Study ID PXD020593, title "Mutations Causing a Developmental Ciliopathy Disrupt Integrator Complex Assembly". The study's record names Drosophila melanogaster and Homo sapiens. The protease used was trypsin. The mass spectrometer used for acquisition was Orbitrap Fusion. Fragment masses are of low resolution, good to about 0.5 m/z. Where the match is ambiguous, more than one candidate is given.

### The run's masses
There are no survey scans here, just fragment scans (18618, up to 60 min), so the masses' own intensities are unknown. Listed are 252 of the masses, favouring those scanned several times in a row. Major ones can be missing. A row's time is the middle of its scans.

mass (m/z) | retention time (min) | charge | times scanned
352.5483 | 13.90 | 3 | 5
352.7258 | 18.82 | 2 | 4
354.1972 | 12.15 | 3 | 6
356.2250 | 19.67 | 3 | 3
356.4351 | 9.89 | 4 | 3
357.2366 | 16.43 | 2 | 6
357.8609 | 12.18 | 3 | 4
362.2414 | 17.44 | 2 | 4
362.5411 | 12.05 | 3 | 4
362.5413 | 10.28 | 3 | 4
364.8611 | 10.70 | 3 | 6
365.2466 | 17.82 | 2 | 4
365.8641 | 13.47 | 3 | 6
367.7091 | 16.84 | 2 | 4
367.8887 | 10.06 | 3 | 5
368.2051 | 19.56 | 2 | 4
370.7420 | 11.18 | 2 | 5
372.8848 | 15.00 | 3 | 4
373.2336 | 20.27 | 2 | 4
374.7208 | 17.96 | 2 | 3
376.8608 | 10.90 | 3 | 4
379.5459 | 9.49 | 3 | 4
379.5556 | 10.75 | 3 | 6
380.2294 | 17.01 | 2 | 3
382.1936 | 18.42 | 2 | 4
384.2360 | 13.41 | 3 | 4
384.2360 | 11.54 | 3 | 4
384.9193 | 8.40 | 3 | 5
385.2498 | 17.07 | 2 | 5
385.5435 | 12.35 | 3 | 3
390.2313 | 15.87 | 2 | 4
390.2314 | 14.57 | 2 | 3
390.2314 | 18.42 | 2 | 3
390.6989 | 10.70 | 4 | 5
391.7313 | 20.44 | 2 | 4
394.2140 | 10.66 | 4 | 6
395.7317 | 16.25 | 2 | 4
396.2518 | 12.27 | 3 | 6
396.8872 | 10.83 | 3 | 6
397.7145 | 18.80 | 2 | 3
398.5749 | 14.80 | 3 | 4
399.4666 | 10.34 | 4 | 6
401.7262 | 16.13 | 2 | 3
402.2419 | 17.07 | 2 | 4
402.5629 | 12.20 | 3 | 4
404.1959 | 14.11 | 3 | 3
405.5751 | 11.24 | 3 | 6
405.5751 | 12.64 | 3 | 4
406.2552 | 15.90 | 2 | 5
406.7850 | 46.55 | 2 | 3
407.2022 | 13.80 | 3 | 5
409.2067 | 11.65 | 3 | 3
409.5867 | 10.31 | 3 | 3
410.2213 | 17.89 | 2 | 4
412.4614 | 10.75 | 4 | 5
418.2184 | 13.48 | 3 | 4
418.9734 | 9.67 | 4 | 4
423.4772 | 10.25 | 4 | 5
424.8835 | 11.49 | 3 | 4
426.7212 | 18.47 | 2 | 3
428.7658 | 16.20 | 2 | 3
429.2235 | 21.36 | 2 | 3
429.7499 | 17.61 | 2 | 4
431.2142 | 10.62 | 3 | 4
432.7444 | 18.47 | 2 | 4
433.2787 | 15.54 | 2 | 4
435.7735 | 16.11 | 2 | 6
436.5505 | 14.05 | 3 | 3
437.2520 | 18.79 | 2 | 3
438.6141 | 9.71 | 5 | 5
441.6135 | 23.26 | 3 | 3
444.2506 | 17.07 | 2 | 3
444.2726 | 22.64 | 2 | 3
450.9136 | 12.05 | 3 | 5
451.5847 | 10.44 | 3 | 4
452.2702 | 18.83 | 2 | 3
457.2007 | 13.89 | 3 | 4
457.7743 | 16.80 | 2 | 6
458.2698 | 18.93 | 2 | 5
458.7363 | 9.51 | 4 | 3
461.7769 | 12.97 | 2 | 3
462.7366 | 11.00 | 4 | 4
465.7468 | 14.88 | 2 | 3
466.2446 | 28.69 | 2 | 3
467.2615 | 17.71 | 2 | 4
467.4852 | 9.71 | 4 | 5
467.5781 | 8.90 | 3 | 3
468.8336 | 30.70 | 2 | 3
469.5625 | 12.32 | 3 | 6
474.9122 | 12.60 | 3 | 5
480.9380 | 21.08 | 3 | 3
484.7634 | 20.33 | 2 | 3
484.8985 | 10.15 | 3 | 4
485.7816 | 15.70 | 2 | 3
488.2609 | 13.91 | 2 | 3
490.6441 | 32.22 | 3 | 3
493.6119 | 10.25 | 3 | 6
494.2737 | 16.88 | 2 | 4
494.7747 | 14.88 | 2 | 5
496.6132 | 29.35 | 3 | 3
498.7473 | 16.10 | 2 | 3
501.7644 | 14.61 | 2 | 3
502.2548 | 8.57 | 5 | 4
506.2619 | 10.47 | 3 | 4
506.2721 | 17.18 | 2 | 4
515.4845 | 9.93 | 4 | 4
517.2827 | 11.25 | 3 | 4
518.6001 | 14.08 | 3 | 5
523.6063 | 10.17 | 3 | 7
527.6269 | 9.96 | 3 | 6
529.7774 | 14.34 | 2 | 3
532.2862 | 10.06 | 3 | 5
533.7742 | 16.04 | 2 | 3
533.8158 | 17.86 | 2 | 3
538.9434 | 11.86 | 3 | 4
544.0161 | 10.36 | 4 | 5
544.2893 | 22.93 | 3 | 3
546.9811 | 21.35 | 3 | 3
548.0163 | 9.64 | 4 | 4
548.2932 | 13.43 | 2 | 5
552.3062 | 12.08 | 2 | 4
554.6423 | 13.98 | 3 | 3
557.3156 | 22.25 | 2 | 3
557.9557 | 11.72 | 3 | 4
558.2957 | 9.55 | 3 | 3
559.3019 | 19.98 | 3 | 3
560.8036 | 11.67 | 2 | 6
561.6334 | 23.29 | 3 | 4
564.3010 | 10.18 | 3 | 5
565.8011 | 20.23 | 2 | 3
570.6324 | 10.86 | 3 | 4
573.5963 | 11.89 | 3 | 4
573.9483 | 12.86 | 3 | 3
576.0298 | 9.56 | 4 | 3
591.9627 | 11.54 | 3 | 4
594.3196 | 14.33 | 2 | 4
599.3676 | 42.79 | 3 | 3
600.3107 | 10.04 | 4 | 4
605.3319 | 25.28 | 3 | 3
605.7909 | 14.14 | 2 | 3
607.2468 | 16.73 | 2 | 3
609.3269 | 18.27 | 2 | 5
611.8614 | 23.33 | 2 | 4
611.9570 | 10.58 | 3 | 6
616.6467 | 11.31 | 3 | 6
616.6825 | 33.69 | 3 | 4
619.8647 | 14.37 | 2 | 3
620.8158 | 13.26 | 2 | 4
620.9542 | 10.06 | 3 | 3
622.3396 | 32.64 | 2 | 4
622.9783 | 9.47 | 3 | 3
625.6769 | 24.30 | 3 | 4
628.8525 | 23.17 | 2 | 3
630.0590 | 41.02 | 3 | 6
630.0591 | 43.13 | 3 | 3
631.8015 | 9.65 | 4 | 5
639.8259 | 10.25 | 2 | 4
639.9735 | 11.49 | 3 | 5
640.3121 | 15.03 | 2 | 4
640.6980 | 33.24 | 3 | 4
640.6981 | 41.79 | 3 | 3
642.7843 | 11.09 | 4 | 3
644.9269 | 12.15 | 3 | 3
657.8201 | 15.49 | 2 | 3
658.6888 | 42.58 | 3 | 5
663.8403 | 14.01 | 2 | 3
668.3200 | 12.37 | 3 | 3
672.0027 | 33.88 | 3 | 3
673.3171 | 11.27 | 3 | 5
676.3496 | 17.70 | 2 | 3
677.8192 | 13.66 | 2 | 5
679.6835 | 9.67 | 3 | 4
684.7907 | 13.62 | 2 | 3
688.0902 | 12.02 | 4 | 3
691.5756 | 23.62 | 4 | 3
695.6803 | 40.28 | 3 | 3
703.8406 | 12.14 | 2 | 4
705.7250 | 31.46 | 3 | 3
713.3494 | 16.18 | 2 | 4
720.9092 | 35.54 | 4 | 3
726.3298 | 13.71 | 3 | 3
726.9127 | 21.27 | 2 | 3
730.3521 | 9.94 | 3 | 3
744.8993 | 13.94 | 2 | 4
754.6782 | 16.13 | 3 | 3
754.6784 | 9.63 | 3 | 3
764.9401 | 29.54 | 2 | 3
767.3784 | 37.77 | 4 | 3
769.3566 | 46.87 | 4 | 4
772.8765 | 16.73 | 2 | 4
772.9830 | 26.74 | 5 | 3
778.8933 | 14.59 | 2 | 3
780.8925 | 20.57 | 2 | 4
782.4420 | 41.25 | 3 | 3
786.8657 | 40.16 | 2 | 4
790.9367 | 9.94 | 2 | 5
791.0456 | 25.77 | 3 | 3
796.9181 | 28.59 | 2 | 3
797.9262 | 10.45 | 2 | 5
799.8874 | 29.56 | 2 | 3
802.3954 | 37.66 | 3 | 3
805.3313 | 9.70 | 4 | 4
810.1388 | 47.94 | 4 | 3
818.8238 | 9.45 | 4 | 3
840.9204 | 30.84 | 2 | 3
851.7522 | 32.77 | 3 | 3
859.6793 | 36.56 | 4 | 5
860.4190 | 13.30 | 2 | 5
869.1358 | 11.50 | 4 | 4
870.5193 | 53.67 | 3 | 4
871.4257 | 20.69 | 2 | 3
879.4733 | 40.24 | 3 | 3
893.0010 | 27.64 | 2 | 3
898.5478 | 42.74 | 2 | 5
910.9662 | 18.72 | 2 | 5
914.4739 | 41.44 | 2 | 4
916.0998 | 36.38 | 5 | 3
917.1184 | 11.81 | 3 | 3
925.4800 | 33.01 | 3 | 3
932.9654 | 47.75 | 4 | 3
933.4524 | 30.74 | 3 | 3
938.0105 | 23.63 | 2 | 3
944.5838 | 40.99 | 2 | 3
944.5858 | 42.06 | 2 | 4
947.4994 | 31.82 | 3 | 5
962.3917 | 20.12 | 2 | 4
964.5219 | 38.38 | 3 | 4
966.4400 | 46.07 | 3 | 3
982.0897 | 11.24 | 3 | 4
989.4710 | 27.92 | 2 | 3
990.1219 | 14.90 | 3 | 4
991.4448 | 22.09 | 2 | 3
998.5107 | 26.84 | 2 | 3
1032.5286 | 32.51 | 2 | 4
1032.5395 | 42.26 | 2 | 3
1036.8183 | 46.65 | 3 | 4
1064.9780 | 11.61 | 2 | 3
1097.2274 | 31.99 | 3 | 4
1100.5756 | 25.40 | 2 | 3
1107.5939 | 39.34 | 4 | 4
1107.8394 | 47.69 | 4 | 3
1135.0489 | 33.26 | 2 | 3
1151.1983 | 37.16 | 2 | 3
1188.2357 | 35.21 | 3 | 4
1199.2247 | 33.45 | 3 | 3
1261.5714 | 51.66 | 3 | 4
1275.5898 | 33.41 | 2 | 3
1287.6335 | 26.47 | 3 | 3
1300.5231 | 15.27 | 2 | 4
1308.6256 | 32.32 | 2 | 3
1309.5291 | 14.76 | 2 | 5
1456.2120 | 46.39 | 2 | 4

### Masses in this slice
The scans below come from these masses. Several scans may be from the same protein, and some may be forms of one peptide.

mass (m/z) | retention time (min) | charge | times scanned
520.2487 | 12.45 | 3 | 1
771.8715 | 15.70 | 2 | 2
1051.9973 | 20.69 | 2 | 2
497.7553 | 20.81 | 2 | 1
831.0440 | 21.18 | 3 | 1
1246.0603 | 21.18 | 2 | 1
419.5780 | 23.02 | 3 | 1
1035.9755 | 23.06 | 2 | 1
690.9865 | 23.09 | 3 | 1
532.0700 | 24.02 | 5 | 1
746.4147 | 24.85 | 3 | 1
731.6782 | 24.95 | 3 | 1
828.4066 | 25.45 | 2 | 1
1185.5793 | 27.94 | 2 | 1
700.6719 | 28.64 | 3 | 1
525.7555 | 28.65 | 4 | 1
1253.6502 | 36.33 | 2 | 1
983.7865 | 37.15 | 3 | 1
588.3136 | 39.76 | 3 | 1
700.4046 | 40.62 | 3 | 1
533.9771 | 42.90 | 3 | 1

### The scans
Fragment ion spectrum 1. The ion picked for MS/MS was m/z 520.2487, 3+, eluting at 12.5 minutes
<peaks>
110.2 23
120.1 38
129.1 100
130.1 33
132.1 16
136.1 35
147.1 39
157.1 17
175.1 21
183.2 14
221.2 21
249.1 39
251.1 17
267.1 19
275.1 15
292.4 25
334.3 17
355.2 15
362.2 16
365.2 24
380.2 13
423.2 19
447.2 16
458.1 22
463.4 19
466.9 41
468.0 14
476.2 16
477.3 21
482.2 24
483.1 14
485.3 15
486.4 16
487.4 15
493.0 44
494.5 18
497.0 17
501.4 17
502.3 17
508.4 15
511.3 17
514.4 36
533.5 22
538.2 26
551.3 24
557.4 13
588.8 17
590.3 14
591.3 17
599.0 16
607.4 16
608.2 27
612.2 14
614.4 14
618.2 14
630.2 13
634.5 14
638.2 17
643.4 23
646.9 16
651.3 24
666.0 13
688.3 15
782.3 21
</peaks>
Hits:
#1 EHLLHM(+15.99)GSASDFAK | 0.99
Protein: FI07225p (Ski6, Q9VK19)
Ion assignments:
147.1	y(1)
365.2	y(3)
638.2	y(6)
782.3	y(8)
590.3	y(11)++
646.9	y(12)++
267.1	b(2)
380.2	b(3)
493.0	b(4)
630.2	b(5)
497.0	b(9)++
129.1	y(1)-H2O
249.1	b(2)-H2O
362.2	b(3)-H2O
514.4	precursor-H2O+++
120.1	imm(F)

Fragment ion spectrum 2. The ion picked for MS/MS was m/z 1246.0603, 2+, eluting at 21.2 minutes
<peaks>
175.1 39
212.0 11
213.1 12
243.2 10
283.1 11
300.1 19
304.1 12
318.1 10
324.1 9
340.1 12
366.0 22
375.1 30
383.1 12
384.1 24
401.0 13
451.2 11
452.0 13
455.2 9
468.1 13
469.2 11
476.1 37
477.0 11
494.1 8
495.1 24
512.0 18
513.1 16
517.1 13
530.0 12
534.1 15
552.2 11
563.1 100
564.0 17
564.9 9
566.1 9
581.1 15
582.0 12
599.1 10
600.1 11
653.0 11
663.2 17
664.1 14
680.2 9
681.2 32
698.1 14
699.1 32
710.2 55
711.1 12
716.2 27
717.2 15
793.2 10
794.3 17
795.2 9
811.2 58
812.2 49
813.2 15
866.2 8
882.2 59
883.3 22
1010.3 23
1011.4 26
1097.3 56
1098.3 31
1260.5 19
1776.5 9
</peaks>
Hits:
#1 GNQTESVINC(+57.02)QYSQATFSTAER | 0.99
Protein: FI07225p (Ski6, Q9VK19)
Ion assignments:
175.1	y(1)
304.1	y(2)
375.1	y(3)
476.1	y(4)
563.1	y(5)
710.2	y(6)
811.2	y(7)
882.2	y(8)
1010.3	y(9)
1097.3	y(10)
1260.5	y(11)
300.1	b(3)
401.0	b(4)
530.0	b(5)
716.2	b(7)
793.2	y(7)-H2O
794.3	y(7)-NH3
383.1	b(4)-H2O
384.1	b(4)-NH3
512.0	b(5)-H2O
599.1	b(6)-H2O
600.1	b(6)-NH3
698.1	b(7)-H2O
699.1	b(7)-NH3
477.0	y(4) isotope
564.0	y(5) isotope
711.1	y(6) isotope
717.2	b(7) isotope
795.2	y(7)-NH3 isotope
883.3	y(8) isotope
1098.3	y(10) isotope

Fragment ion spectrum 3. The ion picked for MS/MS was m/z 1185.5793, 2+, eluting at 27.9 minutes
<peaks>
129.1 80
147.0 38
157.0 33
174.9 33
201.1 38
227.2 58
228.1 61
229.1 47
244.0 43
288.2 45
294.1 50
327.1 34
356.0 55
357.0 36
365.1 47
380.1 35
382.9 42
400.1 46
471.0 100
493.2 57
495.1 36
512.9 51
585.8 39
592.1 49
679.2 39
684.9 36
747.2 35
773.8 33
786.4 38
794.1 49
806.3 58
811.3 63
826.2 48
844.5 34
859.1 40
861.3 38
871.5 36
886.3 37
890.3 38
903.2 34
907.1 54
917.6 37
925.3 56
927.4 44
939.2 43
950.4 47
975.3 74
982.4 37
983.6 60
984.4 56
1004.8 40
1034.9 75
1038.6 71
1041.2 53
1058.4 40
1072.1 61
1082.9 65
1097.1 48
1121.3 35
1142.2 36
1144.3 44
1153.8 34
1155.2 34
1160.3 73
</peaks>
Hits:
#1 VKQDPQDYGLADDVFSVQAFK | 0.99
Protein: DNA-directed RNA polymerases I and III subunit RPAC1 (Polr1C, Q9VMX3)
Ion assignments:
147.0	y(1)
294.1	y(2)
365.1	y(3)
493.2	y(4)
592.1	y(5)
679.2	y(6)
826.2	y(7)
925.3	y(8)
1155.2	y(10)
950.4	y(17)++
1072.1	y(19)++
228.1	b(2)
356.0	b(3)
471.0	b(4)
811.3	b(7)
1144.3	b(10)

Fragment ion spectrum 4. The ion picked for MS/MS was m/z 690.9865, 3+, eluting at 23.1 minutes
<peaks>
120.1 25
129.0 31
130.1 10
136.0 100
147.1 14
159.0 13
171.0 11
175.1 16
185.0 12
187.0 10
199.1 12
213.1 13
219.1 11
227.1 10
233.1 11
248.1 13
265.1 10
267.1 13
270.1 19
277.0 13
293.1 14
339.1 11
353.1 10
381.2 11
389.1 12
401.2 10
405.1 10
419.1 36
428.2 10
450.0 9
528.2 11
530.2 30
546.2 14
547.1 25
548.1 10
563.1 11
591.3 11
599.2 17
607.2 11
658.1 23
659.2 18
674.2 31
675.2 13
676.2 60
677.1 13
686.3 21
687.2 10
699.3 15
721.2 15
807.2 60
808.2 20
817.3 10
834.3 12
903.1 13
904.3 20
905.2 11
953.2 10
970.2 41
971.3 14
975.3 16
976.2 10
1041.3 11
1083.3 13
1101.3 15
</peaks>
Hits:
#1 LGVFEQPDGSAYMEQGNTK | 0.99
Protein: FI07225p (Ski6, Q9VK19)
Ion assignments:
147.1	y(1)
248.1	y(2)
419.1	y(4)
547.1	y(5)
676.2	y(6)
807.2	y(7)
970.2	y(8)
1041.3	y(9)
699.3	y(13)++
171.0	b(2)
270.1	b(3)
546.2	b(5)
674.2	b(6)
1101.3	b(11)
129.0	y(1)-H2O
120.1	imm(F)
136.0	imm(Y)
548.1	y(5) isotope
675.2	b(6) isotope
677.1	y(6) isotope
808.2	y(7) isotope
971.3	y(8) isotope

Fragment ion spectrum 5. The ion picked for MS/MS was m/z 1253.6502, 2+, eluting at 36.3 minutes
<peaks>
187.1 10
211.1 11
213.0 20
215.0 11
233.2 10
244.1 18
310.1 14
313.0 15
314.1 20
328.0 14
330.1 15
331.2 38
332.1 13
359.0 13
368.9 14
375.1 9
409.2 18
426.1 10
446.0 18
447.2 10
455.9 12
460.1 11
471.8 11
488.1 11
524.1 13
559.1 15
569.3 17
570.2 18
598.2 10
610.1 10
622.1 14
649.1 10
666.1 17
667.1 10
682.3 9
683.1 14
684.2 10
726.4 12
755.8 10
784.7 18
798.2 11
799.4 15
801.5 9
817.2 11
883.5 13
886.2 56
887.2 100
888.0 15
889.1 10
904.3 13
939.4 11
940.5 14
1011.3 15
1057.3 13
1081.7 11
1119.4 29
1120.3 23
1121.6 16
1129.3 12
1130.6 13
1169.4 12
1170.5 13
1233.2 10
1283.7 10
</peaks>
Hits:
#1 VLTLDPNDENIILGIPDDIDPSK | 0.90
Protein: Transcription initiation factor TFIID subunit 1 (Taf1, P51123)
Ion assignments:
331.2	y(3)
446.0	y(4)
559.1	y(5)
886.2	y(8)
1169.4	y(11)
213.0	b(2)
314.1	b(3)
313.0	y(3)-H2O
409.2	b(4)-H2O
524.1	b(5)-H2O

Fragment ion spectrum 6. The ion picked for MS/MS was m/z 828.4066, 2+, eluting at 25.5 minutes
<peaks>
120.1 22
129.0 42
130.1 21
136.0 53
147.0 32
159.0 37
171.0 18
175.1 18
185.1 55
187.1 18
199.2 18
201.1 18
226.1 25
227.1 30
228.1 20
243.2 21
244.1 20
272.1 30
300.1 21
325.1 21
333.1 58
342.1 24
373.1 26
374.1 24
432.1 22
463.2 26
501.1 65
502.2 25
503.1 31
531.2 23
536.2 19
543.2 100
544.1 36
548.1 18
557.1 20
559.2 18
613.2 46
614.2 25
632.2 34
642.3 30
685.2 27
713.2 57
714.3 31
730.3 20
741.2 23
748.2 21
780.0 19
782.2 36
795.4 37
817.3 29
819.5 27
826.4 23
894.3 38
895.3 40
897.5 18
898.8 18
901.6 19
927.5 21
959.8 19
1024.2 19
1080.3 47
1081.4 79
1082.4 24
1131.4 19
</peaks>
Hits:
#1 LGGGQYGEVYEAVWK | 0.99
Protein: Tyrosine-protein kinase Abl (Abl, P00522)
Ion assignments:
147.0	y(1)
333.1	y(2)
432.1	y(3)
503.1	y(4)
632.2	y(5)
795.4	y(6)
894.3	y(7)
1080.3	y(9)
171.0	b(2)
1024.2	b(10)
129.0	y(1)-H2O
559.2	b(6)-NH3
548.1	a(6)
819.5	precursor-H2O++
136.0	imm(Y)
159.0	imm(W)

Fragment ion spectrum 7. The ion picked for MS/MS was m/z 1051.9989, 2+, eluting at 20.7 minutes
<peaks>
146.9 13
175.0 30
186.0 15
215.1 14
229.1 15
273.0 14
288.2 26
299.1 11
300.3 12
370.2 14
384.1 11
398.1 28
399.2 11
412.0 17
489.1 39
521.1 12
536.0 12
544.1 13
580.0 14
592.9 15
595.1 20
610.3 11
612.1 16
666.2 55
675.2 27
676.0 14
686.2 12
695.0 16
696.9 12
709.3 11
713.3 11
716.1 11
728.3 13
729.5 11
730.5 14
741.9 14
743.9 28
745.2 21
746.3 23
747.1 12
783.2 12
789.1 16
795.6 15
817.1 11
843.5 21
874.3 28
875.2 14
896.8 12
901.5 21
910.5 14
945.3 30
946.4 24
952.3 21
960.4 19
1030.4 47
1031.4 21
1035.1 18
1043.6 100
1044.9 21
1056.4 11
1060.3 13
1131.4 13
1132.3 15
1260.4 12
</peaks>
Hits:
#1 IDVTNSNVEADAGAAGEGDLGK | 0.99
Protein: Tyrosine-protein kinase Abl (Abl, P00522)
Ion assignments:
146.9	y(1)
489.1	y(5)
675.2	y(7)
746.3	y(8)
817.1	y(9)
874.3	y(10)
945.3	y(11)
1060.3	y(12)
1131.4	y(13)
1260.4	y(14)
229.1	b(2)
843.5	b(8)
186.0	y(2)-H2O
299.1	y(3)-H2O
612.1	b(6)-H2O
716.1	a(7)
728.3	y(8)-H2O or y(16)-H2O++
747.1	y(8) isotope
875.2	y(10) isotope

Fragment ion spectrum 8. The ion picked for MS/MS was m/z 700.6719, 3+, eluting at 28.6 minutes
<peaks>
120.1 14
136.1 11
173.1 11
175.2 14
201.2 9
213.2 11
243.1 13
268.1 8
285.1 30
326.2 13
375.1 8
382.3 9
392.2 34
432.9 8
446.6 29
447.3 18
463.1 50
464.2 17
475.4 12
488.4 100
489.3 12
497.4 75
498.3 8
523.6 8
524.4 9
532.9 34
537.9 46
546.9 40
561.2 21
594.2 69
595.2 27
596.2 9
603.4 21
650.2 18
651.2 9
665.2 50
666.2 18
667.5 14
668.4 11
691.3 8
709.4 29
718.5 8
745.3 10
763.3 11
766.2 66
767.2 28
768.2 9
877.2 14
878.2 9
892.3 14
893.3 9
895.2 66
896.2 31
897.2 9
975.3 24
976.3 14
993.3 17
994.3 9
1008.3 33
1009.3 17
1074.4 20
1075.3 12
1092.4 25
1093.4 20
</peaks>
Hits:
#1 FHIDHLETVIETAMAGC(+57.02)R | 0.99
Protein: FI07225p (Ski6, Q9VK19)
Ion assignments:
175.2	y(1)
392.2	y(3)
463.1	y(4)
594.2	y(5)
665.2	y(6)
766.2	y(7)
895.2	y(8)
1008.3	y(9)
285.1	b(2)
650.2	b(5)
763.3	b(6)
382.3	b(6)++
892.3	b(7)
446.6	b(7)++
993.3	b(8)
497.4	b(8)++
1092.4	b(9)
546.9	b(9)++
603.4	b(10)++
718.5	b(12)++
877.2	y(8)-H2O
268.1	b(2)-NH3
975.3	b(8)-H2O
1074.4	b(9)-H2O
537.9	b(9)-H2O++
709.4	b(12)-H2O++
464.2	y(4) isotope
595.2	y(5) isotope
651.2	b(5) isotope
666.2	y(6) isotope
767.2	y(7) isotope
878.2	y(8)-H2O isotope
893.3	b(7) isotope
896.2	y(8) isotope
976.3	b(8)-H2O isotope
994.3	b(8) isotope
1009.3	y(9) isotope
1075.3	b(9)-H2O isotope
1093.4	b(9) isotope

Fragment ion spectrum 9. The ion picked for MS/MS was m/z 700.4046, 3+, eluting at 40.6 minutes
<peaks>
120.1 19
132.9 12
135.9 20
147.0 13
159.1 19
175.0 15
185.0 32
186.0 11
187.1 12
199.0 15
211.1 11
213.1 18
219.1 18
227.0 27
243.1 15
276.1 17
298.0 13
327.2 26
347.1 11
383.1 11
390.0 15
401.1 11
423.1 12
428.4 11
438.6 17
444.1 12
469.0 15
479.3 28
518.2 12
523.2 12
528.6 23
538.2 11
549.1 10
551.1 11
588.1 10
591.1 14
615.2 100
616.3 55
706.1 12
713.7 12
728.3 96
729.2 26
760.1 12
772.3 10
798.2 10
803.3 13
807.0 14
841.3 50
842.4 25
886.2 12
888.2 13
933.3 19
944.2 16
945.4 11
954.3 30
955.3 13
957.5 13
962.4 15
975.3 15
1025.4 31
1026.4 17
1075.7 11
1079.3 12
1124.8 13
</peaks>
Hits:
#1 IVNLYAETAVALLLPELEK | 0.99
Protein: Lethal (3) 80Fj, isoform A (l(3)80Fj, Q7PLL6)
Ion assignments:
147.0	y(1)
276.1	y(2)
518.2	y(4)
615.2	y(5)
728.3	y(6)
841.3	y(7)
954.3	y(8)
1025.4	y(9)
713.7	y(13)++
944.2	y(17)++
213.1	b(2)
327.2	b(3)
803.3	b(7)
975.3	b(9)
423.1	b(4)-NH3
479.3	b(9)-H2O++
185.0	a(2)
135.9	imm(Y)
729.2	y(6) isotope
842.4	y(7) isotope
955.3	y(8) isotope
1026.4	y(9) isotope

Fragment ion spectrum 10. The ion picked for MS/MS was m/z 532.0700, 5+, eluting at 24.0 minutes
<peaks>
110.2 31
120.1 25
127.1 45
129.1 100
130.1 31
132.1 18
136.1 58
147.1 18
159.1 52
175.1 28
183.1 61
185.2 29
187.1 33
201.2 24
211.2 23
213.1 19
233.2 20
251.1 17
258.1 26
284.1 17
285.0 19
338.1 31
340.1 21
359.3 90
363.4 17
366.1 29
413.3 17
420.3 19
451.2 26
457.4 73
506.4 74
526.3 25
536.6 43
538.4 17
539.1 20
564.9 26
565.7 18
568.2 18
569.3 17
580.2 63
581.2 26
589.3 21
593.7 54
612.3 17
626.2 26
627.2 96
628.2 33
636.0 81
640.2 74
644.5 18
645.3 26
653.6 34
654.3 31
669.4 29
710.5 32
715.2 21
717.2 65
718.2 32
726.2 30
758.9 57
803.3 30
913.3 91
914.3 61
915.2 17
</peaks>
Hits:
#1 VWDLHMETKPIETYPVHEYLR | 0.99
Protein: Protein phosphatase PP2A 55 kDa regulatory subunit (tws, P36872)
Ion assignments:
175.1	y(1)
451.2	y(3)
580.2	y(4)
717.2	y(5)
359.3	y(5)++
913.3	y(7)
589.3	y(9)++
653.6	y(10)++
710.5	y(11)++
758.9	y(12)++
669.4	y(16)+++
715.2	y(17)+++
413.3	b(10)+++
258.1	a(2)
110.2	imm(H)
136.1	imm(Y)
159.1	imm(W)
581.2	y(4) isotope
718.2	y(5) isotope
914.3	y(7) isotope

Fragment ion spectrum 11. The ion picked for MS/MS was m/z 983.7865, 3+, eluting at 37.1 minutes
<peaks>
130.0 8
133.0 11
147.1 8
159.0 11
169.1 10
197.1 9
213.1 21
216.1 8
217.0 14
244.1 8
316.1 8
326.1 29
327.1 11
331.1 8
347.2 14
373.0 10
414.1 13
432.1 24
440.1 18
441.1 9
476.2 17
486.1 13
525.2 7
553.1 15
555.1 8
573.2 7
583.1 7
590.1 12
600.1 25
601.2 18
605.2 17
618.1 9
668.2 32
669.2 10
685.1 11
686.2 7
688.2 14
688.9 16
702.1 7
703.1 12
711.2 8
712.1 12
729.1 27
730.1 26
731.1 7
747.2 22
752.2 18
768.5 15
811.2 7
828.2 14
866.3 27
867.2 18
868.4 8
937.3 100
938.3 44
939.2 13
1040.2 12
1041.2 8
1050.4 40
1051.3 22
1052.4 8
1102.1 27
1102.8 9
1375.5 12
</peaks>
Hits:
#1 SENTWEPVENLDC(+57.02)PDLIANFEESLK | 0.99
Protein: GM01918p (HP1b, Q95SE0)
Ion assignments:
147.1	y(1)
347.2	y(3)
476.2	y(4)
605.2	y(5)
752.2	y(6)
866.3	y(7)
937.3	y(8)
1050.4	y(9)
1375.5	y(12)
688.2	y(12)++
768.5	y(13)++
1102.1	y(19)++
217.0	b(2)
331.1	b(3)
432.1	b(4)
618.1	b(5)
747.2	b(6)
573.2	y(10)-H2O++
414.1	b(4)-H2O
600.1	b(5)-H2O
729.1	b(6)-H2O
590.1	a(5)
159.0	imm(W)
867.2	y(7) isotope
938.3	y(8) isotope
1051.3	y(9) isotope

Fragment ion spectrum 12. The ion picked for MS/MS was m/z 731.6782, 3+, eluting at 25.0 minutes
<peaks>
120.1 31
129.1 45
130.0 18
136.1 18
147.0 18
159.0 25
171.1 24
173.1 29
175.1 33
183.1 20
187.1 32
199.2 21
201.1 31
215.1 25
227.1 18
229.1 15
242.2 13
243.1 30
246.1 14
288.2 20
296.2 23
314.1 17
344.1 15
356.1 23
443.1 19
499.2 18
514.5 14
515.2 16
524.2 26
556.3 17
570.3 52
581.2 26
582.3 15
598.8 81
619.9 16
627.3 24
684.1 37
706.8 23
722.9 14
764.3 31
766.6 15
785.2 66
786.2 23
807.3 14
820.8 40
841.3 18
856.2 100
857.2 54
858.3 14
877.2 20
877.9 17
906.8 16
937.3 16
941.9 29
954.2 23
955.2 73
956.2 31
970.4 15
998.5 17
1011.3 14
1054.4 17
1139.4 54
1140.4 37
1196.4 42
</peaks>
Hits:
#1 VSWAHPEFGQVVATC(+57.02)SFDR | 0.99
Protein: Nucleoporin seh1 (Nup44A, Q7K2X8)
Ion assignments:
175.1	y(1)
524.2	y(4)
684.1	y(5)
785.2	y(6)
856.2	y(7)
955.2	y(8)
1054.4	y(9)
187.1	b(2)
581.2	b(5)
807.3	b(7)
954.2	b(8)
1011.3	b(9)
1139.4	b(10)
570.3	b(10)++
619.9	b(11)++
120.1	imm(F)
786.2	y(6) isotope
857.2	y(7) isotope
956.2	y(8) isotope
1140.4	b(10) isotope

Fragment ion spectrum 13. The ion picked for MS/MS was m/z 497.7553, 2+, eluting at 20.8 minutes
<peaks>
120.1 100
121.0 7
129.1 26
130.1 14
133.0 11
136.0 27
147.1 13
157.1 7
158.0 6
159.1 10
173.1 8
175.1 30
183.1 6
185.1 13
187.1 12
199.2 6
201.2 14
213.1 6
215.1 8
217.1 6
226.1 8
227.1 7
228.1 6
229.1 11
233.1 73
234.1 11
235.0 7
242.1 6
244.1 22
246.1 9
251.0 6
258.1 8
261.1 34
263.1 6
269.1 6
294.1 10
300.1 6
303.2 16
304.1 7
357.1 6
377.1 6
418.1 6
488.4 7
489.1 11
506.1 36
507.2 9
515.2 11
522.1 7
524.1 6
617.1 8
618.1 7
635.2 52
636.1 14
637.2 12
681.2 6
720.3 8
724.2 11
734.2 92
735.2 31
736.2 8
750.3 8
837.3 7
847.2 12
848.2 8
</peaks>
Hits:
#1 FLVEAMER | 0.99
Protein: Ubiquitin carboxyl-terminal hydrolase 36 (scny, Q9VRP5)
Ion assignments:
175.1	y(1)
506.1	y(4)
635.2	y(5)
734.2	y(6)
847.2	y(7)
261.1	b(2)
157.1	y(1)-H2O
418.1	y(3)-NH3
617.1	y(5)-H2O
233.1	a(2)
507.2	y(4) isotope
636.1	y(5) isotope
735.2	y(6) isotope
848.2	y(7) isotope

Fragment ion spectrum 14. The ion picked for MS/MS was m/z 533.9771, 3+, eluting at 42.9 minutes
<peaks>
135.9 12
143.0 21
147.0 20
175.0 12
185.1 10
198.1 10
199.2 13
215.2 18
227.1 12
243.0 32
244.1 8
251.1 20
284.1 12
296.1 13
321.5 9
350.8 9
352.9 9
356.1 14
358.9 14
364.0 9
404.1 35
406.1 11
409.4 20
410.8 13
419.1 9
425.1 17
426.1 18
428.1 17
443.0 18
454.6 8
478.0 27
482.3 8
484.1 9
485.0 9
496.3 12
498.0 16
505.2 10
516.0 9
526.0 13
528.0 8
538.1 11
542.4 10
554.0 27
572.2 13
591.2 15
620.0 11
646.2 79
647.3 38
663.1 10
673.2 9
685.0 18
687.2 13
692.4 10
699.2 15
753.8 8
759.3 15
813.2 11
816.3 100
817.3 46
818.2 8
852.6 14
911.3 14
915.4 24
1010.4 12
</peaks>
Hits:
#1 ESILELVGLLEGSLK | 0.99
Protein: Tyrosine-protein kinase Abl (Abl, P00522)
Ion assignments:
147.0	y(1)
404.1	y(4)
646.2	y(6)
759.3	y(7)
816.3	y(8)
915.4	y(9)
692.4	y(13)++
443.0	b(4)
572.2	b(5)
243.0	y(2)-NH3
425.1	b(4)-H2O
528.0	precursor-H2O+++
647.3	y(6) isotope
817.3	y(8) isotope

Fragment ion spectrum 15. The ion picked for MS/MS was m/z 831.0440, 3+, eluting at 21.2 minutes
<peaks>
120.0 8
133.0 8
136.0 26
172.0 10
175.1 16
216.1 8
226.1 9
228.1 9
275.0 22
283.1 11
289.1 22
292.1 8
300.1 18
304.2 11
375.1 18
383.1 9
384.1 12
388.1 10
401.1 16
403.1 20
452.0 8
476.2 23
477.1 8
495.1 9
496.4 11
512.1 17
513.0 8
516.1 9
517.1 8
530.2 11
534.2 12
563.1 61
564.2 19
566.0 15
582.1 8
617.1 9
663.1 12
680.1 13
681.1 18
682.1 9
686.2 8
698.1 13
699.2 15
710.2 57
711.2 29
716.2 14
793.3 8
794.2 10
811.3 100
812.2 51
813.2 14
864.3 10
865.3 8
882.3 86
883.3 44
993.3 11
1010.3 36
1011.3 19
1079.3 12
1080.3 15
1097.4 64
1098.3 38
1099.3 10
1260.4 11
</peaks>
Same neutral mass as scan 2, at another charge and at about the same time. Shared peaks include scan 2's y(4), y(5), y(6), y(7), y(8), y(9), y(10) and y(11).
Hits:
#1 GNQTESVINC(+57.02)QYSQATFSTAER | 0.99
Protein: FI07225p (Ski6, Q9VK19)
Ion assignments:
175.1	y(1)
304.2	y(2)
375.1	y(3)
476.2	y(4)
563.1	y(5)
710.2	y(6)
811.3	y(7)
882.3	y(8)
1010.3	y(9)
1097.4	y(10)
1260.4	y(11)
172.0	b(2)
300.1	b(3)
401.1	b(4)
530.2	b(5)
617.1	b(6)
716.2	b(7)
793.3	y(7)-H2O
794.2	y(7)-NH3
864.3	y(8)-H2O
993.3	y(9)-NH3
1079.3	y(10)-H2O
1080.3	y(10)-NH3
383.1	b(4)-H2O
384.1	b(4)-NH3
512.1	b(5)-H2O
699.2	b(7)-NH3
698.1	b(7)-H2O or b(12)++
120.0	imm(F)
136.0	imm(Y)
477.1	y(4) isotope
564.2	y(5) isotope
711.2	y(6) isotope
812.2	y(7) isotope
883.3	y(8) isotope
1011.3	y(9) isotope
1098.3	y(10) isotope

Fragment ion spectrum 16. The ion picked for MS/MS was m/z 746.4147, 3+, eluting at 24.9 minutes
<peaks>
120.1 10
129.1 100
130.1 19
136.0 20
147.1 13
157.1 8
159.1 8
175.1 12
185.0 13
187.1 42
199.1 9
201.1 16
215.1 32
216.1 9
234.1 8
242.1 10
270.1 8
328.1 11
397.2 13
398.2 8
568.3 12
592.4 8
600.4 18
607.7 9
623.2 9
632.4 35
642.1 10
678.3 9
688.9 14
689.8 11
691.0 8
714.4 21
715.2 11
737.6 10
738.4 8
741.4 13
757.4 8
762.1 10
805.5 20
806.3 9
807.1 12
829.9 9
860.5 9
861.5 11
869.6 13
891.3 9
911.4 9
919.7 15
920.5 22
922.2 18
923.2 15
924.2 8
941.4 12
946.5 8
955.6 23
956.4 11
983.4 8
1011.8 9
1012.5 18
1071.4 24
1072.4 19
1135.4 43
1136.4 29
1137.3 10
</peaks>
Hits:
#1 TLLATQSNQSAVRPFLIYSK | 0.99
Protein: Ubiquitin carboxyl-terminal hydrolase 36 (scny, Q9VRP5)
Ion assignments:
147.1	y(1)
234.1	y(2)
397.2	y(3)
199.1	y(3)++
623.2	y(5)
762.1	y(13)++
805.5	y(14)++
869.6	y(15)++
955.6	y(17)++
1012.5	y(18)++
215.1	b(2)
328.1	b(3)
129.1	y(1)-H2O
187.1	a(2)
120.1	imm(F)
136.0	imm(Y)

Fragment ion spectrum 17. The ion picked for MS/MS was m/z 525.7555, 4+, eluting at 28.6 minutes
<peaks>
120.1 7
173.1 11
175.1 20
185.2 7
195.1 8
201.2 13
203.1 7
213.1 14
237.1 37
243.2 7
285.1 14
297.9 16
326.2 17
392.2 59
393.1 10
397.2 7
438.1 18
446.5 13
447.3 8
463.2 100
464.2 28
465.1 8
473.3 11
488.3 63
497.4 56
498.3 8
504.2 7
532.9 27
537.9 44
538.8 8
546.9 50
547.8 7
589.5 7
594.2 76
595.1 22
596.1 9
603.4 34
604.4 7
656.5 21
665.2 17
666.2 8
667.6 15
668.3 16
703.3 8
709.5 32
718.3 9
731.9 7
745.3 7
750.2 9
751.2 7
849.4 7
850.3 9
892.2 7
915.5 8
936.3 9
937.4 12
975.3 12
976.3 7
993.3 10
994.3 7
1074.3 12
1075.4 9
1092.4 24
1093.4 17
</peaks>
Same neutral mass as scan 8, in a different charge state and at about the same time. Shared peaks include that scan's b(9)++, b(10)++, b(12)++, y(1), y(3), y(4), y(5) and y(6).
Hits:
#1 FHIDHLETVIETAMAGC(+57.02)R | 0.99
Protein: FI07225p (Ski6, Q9VK19)
Ion assignments:
175.1	y(1)
392.2	y(3)
463.2	y(4)
594.2	y(5)
297.9	y(5)++
665.2	y(6)
285.1	b(2)
497.4	b(8)++
1092.4	b(9)
546.9	b(9)++
603.4	b(10)++
668.3	b(11)++
718.3	b(12)++
537.9	b(9)-H2O++
709.5	b(12)-H2O++
393.1	y(3) isotope
464.2	y(4) isotope
595.1	y(5) isotope
666.2	y(6) isotope
1093.4	b(9) isotope

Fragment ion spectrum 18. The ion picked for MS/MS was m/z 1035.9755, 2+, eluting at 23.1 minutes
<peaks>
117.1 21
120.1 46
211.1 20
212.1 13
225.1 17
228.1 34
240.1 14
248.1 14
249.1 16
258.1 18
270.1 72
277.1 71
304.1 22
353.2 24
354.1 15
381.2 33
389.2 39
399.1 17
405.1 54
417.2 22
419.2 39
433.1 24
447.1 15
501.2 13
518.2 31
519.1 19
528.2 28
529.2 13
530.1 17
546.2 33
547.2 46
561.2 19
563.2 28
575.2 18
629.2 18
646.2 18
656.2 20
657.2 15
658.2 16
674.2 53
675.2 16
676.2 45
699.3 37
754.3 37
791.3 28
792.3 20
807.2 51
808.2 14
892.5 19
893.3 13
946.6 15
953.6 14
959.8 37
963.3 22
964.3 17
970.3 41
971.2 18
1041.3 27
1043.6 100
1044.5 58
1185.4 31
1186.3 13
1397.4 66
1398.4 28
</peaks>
Same neutral mass as scan 4, in a different charge state and at about the same time. Shared peaks include that scan's y(2), y(4), y(5), y(6), y(7), y(8), y(9) and y(13)++.
Hits:
#1 LGVFEQPDGSAYMEQGNTK | 0.99
Protein: FI07225p (Ski6, Q9VK19)
Ion assignments:
248.1	y(2)
419.2	y(4)
547.2	y(5)
676.2	y(6)
807.2	y(7)
970.3	y(8)
1041.3	y(9)
1185.4	y(11)
1397.4	y(13)
699.3	y(13)++
270.1	b(3)
417.2	b(4)
546.2	b(5)
674.2	b(6)
530.1	y(5)-NH3
658.2	y(6)-H2O
892.5	y(16)-H2O++
399.1	b(4)-H2O
528.2	b(5)-H2O
656.2	b(6)-H2O
754.3	b(7)-NH3
518.2	a(5)
646.2	a(6)
120.1	imm(F)
675.2	b(6) isotope
808.2	y(7) isotope
971.2	y(8) isotope
1186.3	y(11) isotope
1398.4	y(13) isotope

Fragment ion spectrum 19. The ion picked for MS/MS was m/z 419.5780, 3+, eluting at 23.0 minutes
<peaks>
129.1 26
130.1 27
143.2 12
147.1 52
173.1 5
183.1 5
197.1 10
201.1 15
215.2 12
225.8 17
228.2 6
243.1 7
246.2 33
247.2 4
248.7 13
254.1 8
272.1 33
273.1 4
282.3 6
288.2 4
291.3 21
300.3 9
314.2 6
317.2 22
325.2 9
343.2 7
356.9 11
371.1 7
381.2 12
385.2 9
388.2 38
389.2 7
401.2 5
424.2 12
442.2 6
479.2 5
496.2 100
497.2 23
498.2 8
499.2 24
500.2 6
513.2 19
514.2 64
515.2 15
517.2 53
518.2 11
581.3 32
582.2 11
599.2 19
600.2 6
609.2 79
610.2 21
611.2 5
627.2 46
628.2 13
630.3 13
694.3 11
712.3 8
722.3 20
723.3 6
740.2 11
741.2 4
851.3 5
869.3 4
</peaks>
Hits:
#1 EIRDILEAAVK | 0.99
Protein: FI07225p (Ski6, Q9VK19)
Ion assignments:
147.1	y(1)
246.2	y(2)
317.2	y(3)
388.2	y(4)
517.2	y(5)
630.3	y(6)
243.1	b(2)
514.2	b(4)
627.2	b(5)
314.2	b(5)++
740.2	b(6)
869.3	b(7)
129.1	y(1)-H2O
228.2	y(2)-H2O
381.2	b(3)-H2O
496.2	b(4)-H2O
215.2	a(2)
389.2	y(4) isotope
515.2	b(4) isotope
518.2	y(5) isotope
628.2	b(5) isotope
741.2	b(6) isotope

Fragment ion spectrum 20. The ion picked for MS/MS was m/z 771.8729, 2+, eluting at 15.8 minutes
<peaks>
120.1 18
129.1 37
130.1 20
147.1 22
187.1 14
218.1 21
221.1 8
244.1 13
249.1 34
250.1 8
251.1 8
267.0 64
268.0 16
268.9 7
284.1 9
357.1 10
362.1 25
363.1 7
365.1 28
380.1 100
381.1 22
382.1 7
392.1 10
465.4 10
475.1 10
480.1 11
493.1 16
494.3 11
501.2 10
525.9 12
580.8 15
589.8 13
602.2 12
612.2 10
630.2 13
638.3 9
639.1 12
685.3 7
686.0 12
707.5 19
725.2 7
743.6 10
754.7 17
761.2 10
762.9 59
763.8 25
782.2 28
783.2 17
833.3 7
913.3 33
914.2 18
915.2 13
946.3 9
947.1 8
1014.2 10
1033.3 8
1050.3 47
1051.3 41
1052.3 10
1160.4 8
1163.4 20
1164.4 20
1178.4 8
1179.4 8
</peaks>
Against scan 1, the neutral mass is about 15.99 Da lighter. Recurring here: that scan's b(2), b(3), b(4), b(5), y(1), y(3), y(6) and y(8).
Hits:
#1 EHLLHMGSASDFAK | 0.99
Protein: FI07225p (Ski6, Q9VK19)
Ion assignments:
147.1	y(1)
218.1	y(2)
365.1	y(3)
480.1	y(4)
638.3	y(6)
725.2	y(7)
782.2	y(8)
913.3	y(9)
1050.3	y(10)
525.9	y(10)++
1163.4	y(11)
707.5	y(13)++
267.0	b(2)
380.1	b(3)
493.1	b(4)
630.2	b(5)
761.2	b(6)
1178.4	b(11)
589.8	b(11)++
129.1	y(1)-H2O
1033.3	y(10)-NH3
249.1	b(2)-H2O
362.1	b(3)-H2O
475.1	b(4)-H2O
612.2	b(5)-H2O
1160.4	b(11)-H2O
602.2	a(5)
762.9	precursor-H2O++
120.1	imm(F)
381.1	b(3) isotope
783.2	y(8) isotope
914.2	y(9) isotope

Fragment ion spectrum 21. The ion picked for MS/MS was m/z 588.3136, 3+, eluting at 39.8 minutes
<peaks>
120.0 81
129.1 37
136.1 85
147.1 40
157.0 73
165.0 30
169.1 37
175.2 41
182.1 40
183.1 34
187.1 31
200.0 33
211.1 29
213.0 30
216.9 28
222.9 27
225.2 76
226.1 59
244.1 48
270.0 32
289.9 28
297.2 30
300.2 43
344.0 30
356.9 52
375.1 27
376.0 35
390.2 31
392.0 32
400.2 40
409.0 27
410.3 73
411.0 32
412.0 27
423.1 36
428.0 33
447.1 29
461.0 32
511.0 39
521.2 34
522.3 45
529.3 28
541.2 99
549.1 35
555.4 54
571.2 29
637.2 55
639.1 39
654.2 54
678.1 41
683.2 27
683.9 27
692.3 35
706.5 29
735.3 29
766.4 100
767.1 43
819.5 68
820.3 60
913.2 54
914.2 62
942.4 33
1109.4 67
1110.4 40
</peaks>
Hits:
#1 AIENLLPVFEDFLDK | 0.99
Protein: Lethal (3) 80Fj, isoform A (l(3)80Fj, Q7PLL6)
Ion assignments:
147.1	y(1)
375.1	y(3)
522.3	y(4)
637.2	y(5)
766.4	y(6)
913.2	y(7)
1109.4	y(9)
555.4	y(9)++
428.0	b(4)
541.2	b(5)
654.2	b(6)
376.0	b(7)++
157.0	a(2)
120.0	imm(F)
1110.4	y(9) isotope

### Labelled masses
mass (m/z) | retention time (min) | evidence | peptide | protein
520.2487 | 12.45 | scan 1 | EHLLHM(+15.99)GSASDFAK | Ski6
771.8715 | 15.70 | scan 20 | EHLLHMGSASDFAK | Ski6
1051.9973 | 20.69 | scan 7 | IDVTNSNVEADAGAAGEGDLGK | Abl
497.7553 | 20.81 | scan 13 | FLVEAMER | scny
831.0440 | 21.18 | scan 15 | GNQTESVINC(+57.02)QYSQATFSTAER | Ski6
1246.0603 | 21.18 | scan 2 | GNQTESVINC(+57.02)QYSQATFSTAER | Ski6
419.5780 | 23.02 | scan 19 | EIRDILEAAVK | Ski6
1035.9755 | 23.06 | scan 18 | LGVFEQPDGSAYMEQGNTK | Ski6
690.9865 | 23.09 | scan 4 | LGVFEQPDGSAYMEQGNTK | Ski6
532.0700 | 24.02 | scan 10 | VWDLHMETKPIETYPVHEYLR | tws
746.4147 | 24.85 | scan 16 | TLLATQSNQSAVRPFLIYSK | scny
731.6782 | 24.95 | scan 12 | VSWAHPEFGQVVATC(+57.02)SFDR | Nup44A
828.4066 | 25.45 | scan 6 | LGGGQYGEVYEAVWK | Abl
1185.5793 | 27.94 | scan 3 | VKQDPQDYGLADDVFSVQAFK | Polr1C
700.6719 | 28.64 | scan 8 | FHIDHLETVIETAMAGC(+57.02)R | Ski6
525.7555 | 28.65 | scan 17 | FHIDHLETVIETAMAGC(+57.02)R | Ski6
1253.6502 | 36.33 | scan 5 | VLTLDPNDENIILGIPDDIDPSK | Taf1
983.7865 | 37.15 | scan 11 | SENTWEPVENLDC(+57.02)PDLIANFEESLK | HP1b
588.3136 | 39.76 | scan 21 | AIENLLPVFEDFLDK | l(3)80Fj
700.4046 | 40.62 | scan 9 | IVNLYAETAVALLLPELEK | l(3)80Fj
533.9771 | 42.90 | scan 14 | ESILELVGLLEGSLK | Abl

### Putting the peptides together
- Scans 1, 2, 4, 8, 15, 17, 18, 19 and 20: 5 peptides of FI07225p (Ski6, Q9VK19). These scans cover residues 30-48, 61-82 and 202-244 of its 246 residues.
- Scans 6, 7 and 14: 3 peptides of Tyrosine-protein kinase Abl (Abl, P00522). These scans cover residues 377-391, 1308-1329 and 1519-1533 of its 1620 residues.
- Scans 9 and 21: 2 peptides of Lethal (3) 80Fj, isoform A (l(3)80Fj, Q7PLL6). These scans cover residues 1249-1263 and 1762-1780 of its 2630 residues.
- Scans 13 and 16: 2 peptides of Ubiquitin carboxyl-terminal hydrolase 36 (scny, Q9VRP5). These scans cover residues 227-246 and 268-275 of its 1038 residues.